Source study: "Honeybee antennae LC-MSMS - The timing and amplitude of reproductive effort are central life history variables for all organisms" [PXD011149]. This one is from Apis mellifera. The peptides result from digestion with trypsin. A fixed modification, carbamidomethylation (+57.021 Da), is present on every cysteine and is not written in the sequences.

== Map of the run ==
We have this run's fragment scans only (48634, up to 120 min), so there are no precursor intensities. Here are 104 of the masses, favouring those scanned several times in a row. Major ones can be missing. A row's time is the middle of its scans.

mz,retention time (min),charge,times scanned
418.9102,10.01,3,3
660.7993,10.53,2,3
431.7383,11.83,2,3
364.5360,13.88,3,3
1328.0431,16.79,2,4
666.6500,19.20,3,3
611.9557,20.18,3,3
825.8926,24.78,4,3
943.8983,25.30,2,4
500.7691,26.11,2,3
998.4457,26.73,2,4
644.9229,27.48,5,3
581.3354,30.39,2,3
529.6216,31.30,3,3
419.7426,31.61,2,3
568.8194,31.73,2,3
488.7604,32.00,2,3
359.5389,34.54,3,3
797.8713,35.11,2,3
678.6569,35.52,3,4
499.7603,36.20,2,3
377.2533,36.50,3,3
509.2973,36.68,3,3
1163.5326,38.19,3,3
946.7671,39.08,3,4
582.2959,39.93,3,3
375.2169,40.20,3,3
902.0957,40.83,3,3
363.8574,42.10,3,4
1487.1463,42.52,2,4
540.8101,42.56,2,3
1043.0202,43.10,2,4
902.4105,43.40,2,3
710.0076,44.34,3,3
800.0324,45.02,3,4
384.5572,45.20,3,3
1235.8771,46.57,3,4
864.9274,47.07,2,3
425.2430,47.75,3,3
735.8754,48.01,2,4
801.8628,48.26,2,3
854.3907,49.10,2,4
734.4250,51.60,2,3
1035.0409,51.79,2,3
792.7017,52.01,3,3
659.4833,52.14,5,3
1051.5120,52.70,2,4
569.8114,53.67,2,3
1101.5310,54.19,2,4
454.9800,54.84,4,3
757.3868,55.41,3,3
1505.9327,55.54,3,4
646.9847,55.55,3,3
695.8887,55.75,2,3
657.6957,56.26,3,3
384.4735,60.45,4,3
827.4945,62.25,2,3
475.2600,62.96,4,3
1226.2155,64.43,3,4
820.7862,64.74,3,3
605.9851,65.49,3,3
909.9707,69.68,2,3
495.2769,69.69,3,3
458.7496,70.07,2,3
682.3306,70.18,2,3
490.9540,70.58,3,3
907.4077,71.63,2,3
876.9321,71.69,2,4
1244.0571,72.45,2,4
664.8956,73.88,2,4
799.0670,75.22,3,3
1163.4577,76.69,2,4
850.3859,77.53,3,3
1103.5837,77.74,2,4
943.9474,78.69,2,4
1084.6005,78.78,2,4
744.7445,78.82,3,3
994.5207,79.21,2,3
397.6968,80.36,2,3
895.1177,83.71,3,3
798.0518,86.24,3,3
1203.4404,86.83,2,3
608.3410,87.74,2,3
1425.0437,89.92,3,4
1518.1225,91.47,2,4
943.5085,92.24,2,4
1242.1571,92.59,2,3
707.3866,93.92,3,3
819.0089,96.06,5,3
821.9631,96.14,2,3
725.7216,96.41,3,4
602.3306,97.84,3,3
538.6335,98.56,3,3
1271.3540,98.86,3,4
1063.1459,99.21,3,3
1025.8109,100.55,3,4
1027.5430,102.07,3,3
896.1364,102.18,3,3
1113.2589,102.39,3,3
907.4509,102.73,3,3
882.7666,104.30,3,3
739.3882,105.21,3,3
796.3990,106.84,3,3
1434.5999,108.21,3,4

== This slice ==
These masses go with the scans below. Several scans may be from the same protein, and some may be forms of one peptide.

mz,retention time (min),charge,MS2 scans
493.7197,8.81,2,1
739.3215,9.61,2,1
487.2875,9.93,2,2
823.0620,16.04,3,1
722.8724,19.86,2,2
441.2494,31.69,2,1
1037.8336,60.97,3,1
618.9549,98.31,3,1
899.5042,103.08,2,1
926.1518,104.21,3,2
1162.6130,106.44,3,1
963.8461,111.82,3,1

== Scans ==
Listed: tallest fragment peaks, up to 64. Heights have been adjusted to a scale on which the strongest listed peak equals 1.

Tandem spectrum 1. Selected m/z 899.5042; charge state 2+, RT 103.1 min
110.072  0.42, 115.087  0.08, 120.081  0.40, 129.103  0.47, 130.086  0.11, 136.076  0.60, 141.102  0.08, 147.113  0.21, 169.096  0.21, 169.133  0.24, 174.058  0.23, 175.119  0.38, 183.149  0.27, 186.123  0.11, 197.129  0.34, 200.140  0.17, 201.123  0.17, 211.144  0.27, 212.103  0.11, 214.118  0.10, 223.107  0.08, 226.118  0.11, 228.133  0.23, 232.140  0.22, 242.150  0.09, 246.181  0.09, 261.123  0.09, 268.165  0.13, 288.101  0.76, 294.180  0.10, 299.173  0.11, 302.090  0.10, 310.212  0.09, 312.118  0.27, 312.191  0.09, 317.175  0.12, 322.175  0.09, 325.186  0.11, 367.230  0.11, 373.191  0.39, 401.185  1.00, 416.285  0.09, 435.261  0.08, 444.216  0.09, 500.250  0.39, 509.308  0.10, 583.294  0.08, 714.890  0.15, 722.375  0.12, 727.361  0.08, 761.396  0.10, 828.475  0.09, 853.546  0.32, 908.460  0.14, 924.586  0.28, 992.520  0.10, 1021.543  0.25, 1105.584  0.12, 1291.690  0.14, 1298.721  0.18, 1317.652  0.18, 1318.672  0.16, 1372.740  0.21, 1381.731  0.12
Best match: [Acetyl]-MNIVTCIAPINIAVVK
Est. probability: 0.99
Source protein: Diphosphomevalonate decarboxylase (725817, A0A7M7FYR1)
What each peak is: {"129.103": "y1-H2O", "130.086": "y1-NH3", "147.113": "y1", "174.058": "b1", "246.181": "y2", "288.101": "b2", "299.173": "int. NIA", "325.186": "int. PIN", "373.191": "a3", "401.185": "b3", "416.285": "y4", "500.250": "b4", "509.308": "int. PINIA", "583.294": "b5-H2O", "853.546": "y8", "924.586": "y9"}

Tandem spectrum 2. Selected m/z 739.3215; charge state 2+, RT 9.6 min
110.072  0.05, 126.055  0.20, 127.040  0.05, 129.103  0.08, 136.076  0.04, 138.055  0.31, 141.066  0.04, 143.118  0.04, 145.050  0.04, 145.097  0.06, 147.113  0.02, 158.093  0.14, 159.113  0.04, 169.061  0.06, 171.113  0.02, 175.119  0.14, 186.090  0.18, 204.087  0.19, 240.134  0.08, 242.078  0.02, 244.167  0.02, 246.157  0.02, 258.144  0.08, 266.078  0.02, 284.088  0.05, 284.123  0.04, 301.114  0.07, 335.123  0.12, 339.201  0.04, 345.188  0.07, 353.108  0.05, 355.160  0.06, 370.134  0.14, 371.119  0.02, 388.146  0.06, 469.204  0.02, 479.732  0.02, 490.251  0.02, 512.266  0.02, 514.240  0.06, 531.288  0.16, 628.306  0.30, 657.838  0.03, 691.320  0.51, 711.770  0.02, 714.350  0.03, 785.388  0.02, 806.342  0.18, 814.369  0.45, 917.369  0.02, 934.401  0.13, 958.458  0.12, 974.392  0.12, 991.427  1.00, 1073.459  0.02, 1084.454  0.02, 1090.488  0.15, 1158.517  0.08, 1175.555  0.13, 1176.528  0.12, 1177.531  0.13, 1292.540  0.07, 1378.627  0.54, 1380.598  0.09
Best match: NADSVGQDCPSTAR
Est. probability: 0.99
Source protein: UDP-N-acetylglucosamine diphosphorylase (551964, A0A7M7R8U1)
What each peak is: {"158.093": "a2", "169.061": "b2-NH3", "175.119": "y1", "186.090": "b2", "246.157": "y2", "284.088": "b3-NH3", "301.114": "b3", "370.134": "b4-H2O", "371.119": "b4-NH3", "388.146": "b4", "469.204": "b5-H2O", "531.288": "y5", "691.320": "y6", "806.342": "y7", "917.369": "y8-NH3", "934.401": "y8", "974.392": "y9-NH3", "991.427": "y9", "1073.459": "y10-NH3", "1090.488": "y10", "1177.531": "y11", "1292.540": "y12"}

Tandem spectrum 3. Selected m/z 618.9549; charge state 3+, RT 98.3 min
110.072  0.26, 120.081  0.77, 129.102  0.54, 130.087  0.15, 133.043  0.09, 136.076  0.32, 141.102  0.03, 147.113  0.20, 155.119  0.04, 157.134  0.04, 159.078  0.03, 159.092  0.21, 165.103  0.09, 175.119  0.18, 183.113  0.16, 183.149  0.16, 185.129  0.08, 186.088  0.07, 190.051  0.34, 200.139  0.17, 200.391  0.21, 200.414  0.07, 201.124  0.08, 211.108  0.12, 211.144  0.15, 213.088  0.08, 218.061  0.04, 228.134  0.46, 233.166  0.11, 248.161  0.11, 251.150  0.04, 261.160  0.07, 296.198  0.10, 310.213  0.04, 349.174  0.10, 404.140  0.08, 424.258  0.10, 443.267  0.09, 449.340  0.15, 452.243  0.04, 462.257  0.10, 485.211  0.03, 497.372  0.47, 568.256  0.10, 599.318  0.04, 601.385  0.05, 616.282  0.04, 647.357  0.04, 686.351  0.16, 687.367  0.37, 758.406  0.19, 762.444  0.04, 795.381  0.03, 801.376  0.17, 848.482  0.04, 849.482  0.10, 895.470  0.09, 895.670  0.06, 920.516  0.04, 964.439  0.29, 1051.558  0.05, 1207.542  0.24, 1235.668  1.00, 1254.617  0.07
Best match: LNLFCGWYDSHLSDK
Est. probability: 0.99
Source protein: Phosphoglycerate mutase (PGAM2, A0A7M7RBA5)
What each peak is: {"110.072": "immonium H", "120.081": "immonium F", "129.102": "y1-H2O", "130.087": "y1-NH3", "133.043": "immonium C(cam)", "136.076": "immonium Y", "147.113": "y1", "159.092": "immonium W", "200.139": "a2", "211.108": "b2-NH3", "228.134": "b2", "349.174": "y3", "404.140": "int. CGW", "462.257": "y4", "599.318": "y5", "686.351": "y6", "801.376": "y7", "964.439": "y8", "1207.542": "y10"}

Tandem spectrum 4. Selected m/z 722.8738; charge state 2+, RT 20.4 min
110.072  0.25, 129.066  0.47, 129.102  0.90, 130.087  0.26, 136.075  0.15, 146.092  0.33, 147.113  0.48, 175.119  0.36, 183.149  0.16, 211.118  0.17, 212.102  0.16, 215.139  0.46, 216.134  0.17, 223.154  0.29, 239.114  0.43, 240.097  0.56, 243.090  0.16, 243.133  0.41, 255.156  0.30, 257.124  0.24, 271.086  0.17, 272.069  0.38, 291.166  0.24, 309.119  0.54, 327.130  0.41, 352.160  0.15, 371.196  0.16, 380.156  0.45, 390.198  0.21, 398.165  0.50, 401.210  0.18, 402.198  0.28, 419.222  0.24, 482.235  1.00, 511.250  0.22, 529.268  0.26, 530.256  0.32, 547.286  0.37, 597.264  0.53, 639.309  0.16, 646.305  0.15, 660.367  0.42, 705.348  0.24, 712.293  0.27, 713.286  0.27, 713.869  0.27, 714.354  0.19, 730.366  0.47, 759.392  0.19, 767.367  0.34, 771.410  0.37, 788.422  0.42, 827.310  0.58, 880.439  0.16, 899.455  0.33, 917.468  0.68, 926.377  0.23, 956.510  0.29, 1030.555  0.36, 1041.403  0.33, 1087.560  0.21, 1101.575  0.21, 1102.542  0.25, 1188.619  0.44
Best match: QQSALEQIQQGSK
Est. probability: 0.99
Source protein: Mediator of RNA polymerase II transcription subunit 15 (100578586, A0A7M7LN97)
What each peak is: {"129.102": "y1-H2O", "130.087": "y1-NH3", "147.113": "y1", "215.139": "int. LE-CO", "216.134": "y2-H2O", "239.114": "b2-H2O", "240.097": "b2-NH3", "243.133": "int. LE", "257.124": "b2", "291.166": "y3", "327.130": "b3-NH3", "398.165": "b4-NH3", "401.210": "y4-H2O", "402.198": "y4-NH3", "419.222": "y4", "511.250": "b5-NH3", "529.268": "y5-H2O", "530.256": "y5-NH3", "547.286": "y5", "639.309": "b6-H2O", "660.367": "y6", "713.869": "parent-H2O^2", "714.354": "parent-NH3^2", "767.367": "b7-H2O", "788.422": "y7", "899.455": "y8-H2O", "917.468": "y8", "1030.555": "y9", "1101.575": "y10", "1188.619": "y11"}

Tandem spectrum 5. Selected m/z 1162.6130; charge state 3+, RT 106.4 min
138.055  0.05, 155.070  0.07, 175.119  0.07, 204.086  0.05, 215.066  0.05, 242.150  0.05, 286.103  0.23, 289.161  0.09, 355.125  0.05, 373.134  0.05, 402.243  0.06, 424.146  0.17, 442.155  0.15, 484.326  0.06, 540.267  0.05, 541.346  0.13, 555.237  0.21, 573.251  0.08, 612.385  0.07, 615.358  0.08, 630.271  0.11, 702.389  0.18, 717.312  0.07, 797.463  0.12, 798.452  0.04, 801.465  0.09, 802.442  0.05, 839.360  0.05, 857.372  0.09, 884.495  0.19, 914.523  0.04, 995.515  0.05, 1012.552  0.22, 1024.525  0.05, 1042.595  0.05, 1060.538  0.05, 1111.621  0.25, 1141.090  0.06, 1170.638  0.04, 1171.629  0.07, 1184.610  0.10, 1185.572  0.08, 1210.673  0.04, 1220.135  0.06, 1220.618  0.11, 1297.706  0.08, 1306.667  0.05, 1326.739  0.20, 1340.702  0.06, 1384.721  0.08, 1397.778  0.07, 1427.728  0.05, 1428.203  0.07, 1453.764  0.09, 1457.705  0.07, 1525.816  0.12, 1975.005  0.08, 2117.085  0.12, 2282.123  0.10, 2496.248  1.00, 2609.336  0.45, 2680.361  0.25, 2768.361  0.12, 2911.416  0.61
Best match: IQLSDLQNFLSEIPTTTGTESVVQSGQAGPVIR
Est. probability: 0.90
Source protein: a variant or close relative of Proteasomal ubiquitin receptor ADRM1 homolog (413299, A0A7M7TFG4)
What each peak is: {"175.119": "y1", "242.150": "b2", "484.326": "y4", "540.267": "b5-NH3", "541.346": "y5", "612.385": "y6", "797.463": "y8", "884.495": "y9", "1012.552": "y10", "1111.621": "y11"}

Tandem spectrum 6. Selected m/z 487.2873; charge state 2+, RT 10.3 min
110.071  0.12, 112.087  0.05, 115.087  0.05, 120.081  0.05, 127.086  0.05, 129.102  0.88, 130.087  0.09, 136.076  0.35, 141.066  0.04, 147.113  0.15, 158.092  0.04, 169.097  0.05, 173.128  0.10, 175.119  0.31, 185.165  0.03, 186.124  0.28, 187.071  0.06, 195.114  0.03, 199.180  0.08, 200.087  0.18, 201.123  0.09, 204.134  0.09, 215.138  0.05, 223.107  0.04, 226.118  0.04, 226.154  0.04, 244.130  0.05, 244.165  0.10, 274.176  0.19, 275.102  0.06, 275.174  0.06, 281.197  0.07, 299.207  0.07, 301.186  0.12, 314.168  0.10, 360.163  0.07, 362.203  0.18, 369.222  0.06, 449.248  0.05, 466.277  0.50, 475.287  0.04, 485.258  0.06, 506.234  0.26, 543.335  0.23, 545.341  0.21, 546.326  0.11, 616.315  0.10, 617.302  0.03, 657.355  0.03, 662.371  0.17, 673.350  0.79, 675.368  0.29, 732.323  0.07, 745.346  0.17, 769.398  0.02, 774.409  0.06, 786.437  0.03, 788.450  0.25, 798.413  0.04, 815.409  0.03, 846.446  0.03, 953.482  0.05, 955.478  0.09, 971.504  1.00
Best match: GKIEAISAGK
Est. probability: 0.99
Source protein: Phosphoglycerate mutase (PGAM2, A0A7M7RBA5)
What each peak is: {"129.102": "y1-H2O", "130.087": "y1-NH3", "147.113": "y1", "169.097": "b2-NH3", "186.124": "b2", "204.134": "y2", "275.174": "y3", "281.197": "b3-H2O", "299.207": "b3", "362.203": "y4", "475.287": "y5", "546.326": "y6", "657.355": "y7-H2O", "675.368": "y7", "788.450": "y8"}

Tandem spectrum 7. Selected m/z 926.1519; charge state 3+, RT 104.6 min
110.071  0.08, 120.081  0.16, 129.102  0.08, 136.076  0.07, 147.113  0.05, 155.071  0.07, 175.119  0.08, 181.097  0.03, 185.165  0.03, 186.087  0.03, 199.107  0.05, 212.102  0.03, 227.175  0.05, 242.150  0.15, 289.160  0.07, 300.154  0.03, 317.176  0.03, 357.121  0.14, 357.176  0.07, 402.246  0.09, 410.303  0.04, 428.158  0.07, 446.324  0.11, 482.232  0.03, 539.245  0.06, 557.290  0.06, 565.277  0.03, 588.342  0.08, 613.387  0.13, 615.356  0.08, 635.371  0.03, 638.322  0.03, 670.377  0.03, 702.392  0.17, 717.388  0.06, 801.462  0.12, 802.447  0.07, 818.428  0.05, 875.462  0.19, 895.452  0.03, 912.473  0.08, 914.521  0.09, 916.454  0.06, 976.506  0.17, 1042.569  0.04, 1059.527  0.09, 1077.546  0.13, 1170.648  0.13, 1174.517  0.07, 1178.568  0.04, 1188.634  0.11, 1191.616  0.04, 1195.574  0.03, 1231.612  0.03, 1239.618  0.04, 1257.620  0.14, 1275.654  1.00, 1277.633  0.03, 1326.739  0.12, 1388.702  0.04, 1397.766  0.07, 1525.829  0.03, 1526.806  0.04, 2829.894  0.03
Best match: IQLSDLQNFLSEIPTTTGTESVVQR
Est. probability: 0.99
Source protein: Proteasomal ubiquitin receptor ADRM1 homolog (413299, A0A7M7TFG4)
What each peak is: {"120.081": "immonium F", "175.119": "y1", "181.097": "int. PT-H2O", "199.107": "int. PT", "242.150": "b2", "300.154": "int. PTT", "357.176": "int. DLQ", "402.246": "y3", "557.290": "b5", "588.342": "y5", "638.322": "y12^2", "670.377": "b6", "717.388": "y6", "818.428": "y7", "875.462": "y8", "895.452": "b8-NH3", "912.473": "b8", "976.506": "y9", "1059.527": "b9", "1077.546": "y10", "1257.620": "y12-H2O", "1275.654": "y12", "1388.702": "b12"}

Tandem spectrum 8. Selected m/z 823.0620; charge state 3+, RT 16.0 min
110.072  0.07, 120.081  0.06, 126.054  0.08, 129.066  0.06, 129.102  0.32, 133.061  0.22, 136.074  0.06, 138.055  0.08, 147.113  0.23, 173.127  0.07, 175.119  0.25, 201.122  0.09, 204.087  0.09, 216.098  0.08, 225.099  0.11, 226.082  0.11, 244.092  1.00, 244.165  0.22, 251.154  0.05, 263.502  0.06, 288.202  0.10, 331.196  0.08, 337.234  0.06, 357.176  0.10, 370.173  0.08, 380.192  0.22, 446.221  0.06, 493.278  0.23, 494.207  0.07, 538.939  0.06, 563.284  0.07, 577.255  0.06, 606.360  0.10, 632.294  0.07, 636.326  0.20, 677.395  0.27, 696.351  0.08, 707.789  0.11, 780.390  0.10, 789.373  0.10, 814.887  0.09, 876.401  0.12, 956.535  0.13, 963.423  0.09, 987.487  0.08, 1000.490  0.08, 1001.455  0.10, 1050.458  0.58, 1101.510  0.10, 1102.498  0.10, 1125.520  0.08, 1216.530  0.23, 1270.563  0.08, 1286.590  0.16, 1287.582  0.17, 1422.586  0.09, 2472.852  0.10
Best match: VTTNTSRPTTQMVSSSASANDSPK
Est. probability: 0.90
Source protein: Proteasomal ubiquitin receptor ADRM1 homolog (413299, A0A7M7TFG4)
What each peak is: {"129.102": "y1-H2O", "147.113": "y1", "173.127": "a2", "201.122": "b2", "244.165": "y2", "331.196": "y3", "446.221": "y4", "789.373": "y8", "876.401": "y9", "963.423": "y10", "1050.458": "y11", "1125.520": "y22-NH3^2"}

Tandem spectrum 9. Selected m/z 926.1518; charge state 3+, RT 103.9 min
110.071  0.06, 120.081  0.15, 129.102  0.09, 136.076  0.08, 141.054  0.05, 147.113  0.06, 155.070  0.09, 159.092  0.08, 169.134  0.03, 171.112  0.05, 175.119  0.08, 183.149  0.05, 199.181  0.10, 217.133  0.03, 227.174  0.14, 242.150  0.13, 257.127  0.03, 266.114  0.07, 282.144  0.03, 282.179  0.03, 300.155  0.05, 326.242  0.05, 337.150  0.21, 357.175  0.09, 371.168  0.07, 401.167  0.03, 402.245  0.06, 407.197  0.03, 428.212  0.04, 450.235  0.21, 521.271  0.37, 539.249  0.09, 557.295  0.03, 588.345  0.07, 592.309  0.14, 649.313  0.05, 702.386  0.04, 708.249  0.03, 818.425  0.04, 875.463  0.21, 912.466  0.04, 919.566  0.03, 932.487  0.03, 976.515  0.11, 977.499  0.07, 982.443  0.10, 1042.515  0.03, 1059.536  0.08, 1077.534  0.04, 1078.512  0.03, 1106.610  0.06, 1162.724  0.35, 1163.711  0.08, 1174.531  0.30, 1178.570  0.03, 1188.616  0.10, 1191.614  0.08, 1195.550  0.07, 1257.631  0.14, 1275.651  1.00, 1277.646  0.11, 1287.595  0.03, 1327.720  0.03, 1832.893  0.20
The same precursor as scan 7. Shared peaks include scan 7's y1, y3, y5, y7, y8, y9, y10 and y12.
Best match: IQLSDLQNFLSEIPTTTGTESVVQR
Est. probability: 0.99
Source protein: Proteasomal ubiquitin receptor ADRM1 homolog (413299, A0A7M7TFG4)
What each peak is: {"120.081": "immonium F", "175.119": "y1", "242.150": "b2", "282.144": "int. PTT-H2O", "300.155": "int. PTT", "357.175": "int. DLQ", "402.245": "y3", "557.295": "b5", "588.345": "y5", "818.425": "y7", "875.463": "y8", "912.466": "b8", "976.515": "y9", "1042.515": "b9-NH3", "1059.536": "b9", "1077.534": "y10", "1257.631": "y12-H2O", "1275.651": "y12"}

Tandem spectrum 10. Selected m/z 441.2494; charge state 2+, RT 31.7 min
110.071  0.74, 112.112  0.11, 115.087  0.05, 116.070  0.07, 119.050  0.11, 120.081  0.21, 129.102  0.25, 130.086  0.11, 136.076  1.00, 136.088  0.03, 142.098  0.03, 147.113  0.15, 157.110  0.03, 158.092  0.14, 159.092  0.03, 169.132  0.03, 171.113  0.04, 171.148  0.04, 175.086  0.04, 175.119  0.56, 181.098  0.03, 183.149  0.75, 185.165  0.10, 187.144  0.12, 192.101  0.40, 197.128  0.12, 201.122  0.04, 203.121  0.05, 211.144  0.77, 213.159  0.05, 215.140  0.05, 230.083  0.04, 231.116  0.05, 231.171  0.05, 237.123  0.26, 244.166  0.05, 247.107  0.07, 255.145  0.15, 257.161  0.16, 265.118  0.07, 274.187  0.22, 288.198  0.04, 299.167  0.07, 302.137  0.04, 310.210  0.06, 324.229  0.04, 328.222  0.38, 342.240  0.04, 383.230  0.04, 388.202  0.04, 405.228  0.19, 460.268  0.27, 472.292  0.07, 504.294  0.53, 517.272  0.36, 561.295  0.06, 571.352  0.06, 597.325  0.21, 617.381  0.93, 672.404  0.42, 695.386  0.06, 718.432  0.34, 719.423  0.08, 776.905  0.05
Best match: YTIVMVR
Est. probability: 0.99
Source protein: Phosphoglycerate mutase (PGAM2, A0A7M7RBA5)
What each peak is: {"136.076": "immonium Y", "157.110": "y1-H2O", "158.092": "y1-NH3", "175.119": "y1", "237.123": "a2", "247.107": "b2-H2O", "257.161": "y2-NH3", "265.118": "b2", "274.187": "y2", "388.202": "y3-NH3", "405.228": "y3", "504.294": "y4", "617.381": "y5", "718.432": "y6"}

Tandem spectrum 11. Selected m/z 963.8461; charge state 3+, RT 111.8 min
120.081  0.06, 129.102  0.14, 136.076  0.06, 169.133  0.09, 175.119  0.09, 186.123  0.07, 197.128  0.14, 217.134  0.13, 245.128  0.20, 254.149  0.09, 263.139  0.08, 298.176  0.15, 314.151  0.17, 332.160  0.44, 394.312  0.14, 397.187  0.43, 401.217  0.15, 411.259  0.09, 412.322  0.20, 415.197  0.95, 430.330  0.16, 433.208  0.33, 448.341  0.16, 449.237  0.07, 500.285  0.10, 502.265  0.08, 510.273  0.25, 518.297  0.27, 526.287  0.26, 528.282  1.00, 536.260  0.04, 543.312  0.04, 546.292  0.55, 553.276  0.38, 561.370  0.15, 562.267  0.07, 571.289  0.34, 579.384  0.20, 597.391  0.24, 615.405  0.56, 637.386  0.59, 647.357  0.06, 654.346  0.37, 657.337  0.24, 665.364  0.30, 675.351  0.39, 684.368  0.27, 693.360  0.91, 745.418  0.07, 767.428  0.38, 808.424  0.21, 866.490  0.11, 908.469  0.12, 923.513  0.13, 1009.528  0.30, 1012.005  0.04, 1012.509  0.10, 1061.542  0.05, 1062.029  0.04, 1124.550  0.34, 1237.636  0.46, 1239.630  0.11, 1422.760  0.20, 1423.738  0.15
Best match: no reliable match

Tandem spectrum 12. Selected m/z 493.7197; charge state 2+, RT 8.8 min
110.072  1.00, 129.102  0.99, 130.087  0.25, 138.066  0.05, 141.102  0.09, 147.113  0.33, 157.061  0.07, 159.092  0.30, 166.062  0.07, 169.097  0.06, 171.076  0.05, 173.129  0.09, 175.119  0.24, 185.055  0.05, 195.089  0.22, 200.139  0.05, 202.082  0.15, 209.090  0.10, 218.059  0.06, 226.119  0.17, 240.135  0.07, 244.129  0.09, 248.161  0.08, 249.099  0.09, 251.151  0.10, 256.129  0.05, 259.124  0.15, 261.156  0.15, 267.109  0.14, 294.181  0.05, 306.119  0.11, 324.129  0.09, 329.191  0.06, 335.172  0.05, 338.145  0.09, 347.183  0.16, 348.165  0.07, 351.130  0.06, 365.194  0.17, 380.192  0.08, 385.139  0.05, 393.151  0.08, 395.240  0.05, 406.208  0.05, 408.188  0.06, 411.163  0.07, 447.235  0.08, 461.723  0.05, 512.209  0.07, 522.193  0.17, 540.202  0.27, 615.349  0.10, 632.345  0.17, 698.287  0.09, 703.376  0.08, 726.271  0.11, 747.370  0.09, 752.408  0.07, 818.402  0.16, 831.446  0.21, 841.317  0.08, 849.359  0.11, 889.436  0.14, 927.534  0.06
Best match: HGESEWNK
Est. probability: 0.99
Source protein: Phosphoglycerate mutase (PGAM2, A0A7M7RBA5)
What each peak is: {"110.072": "immonium H", "129.102": "y1-H2O", "130.087": "y1-NH3", "147.113": "y1", "159.092": "immonium W", "195.089": "b2", "244.129": "y2-NH3", "261.156": "y2", "306.119": "b3-H2O", "324.129": "b3", "393.151": "b4-H2O", "411.163": "b4", "447.235": "y3", "512.209": "a5", "522.193": "b5-H2O", "540.202": "b5", "698.287": "a6", "726.271": "b6", "849.359": "y7"}

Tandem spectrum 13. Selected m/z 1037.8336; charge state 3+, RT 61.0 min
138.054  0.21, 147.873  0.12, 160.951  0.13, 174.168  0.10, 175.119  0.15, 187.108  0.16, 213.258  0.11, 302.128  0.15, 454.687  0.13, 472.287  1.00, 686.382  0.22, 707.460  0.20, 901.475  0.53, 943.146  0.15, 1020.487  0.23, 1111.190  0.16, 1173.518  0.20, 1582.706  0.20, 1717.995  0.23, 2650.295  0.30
Best match: none found

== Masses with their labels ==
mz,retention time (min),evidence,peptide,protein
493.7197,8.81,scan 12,HGESEWNK,PGAM2
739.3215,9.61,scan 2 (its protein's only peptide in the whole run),NADSVGQDCPSTAR,UDP-N-acetylglucosamine diphosphorylase (A0A7M7R8U1) (rests on one peptide)
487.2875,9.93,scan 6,GKIEAISAGK,PGAM2
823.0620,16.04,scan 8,VTTNTSRPTTQMVSSSASANDSPK,Proteasomal ubiquitin receptor ADRM1 homolog (A0A7M7TFG4)
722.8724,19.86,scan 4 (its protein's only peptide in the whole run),QQSALEQIQQGSK,Mediator of RNA polymerase II transcription subunit 15 (A0A7M7LN97) (rests on one peptide)
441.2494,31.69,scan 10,YTIVMVR,PGAM2
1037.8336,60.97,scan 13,not assigned,-
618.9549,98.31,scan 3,LNLFCGWYDSHLSDK,PGAM2
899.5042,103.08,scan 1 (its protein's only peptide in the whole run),[Acetyl]-MNIVTCIAPINIAVVK,Diphosphomevalonate decarboxylase (A0A7M7FYR1) (rests on one peptide)
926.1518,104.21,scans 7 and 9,IQLSDLQNFLSEIPTTTGTESVVQR,Proteasomal ubiquitin receptor ADRM1 homolog (A0A7M7TFG4)
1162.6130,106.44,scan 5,IQLSDLQNFLSEIPTTTGTESVVQSGQAGPVIR,a variant or close relative of Proteasomal ubiquitin receptor ADRM1 homolog (A0A7M7TFG4)
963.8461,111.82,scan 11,not assigned,-

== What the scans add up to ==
- Scans 3, 6, 10 and 12: 4 peptides of Phosphoglycerate mutase (PGAM2, A0A7M7RBA5). These scans cover residues 4-43 of its 254 residues.
- Scans 5, 7, 8 and 9: 3 peptides of Proteasomal ubiquitin receptor ADRM1 homolog (413299, A0A7M7TFG4) or of its close relatives.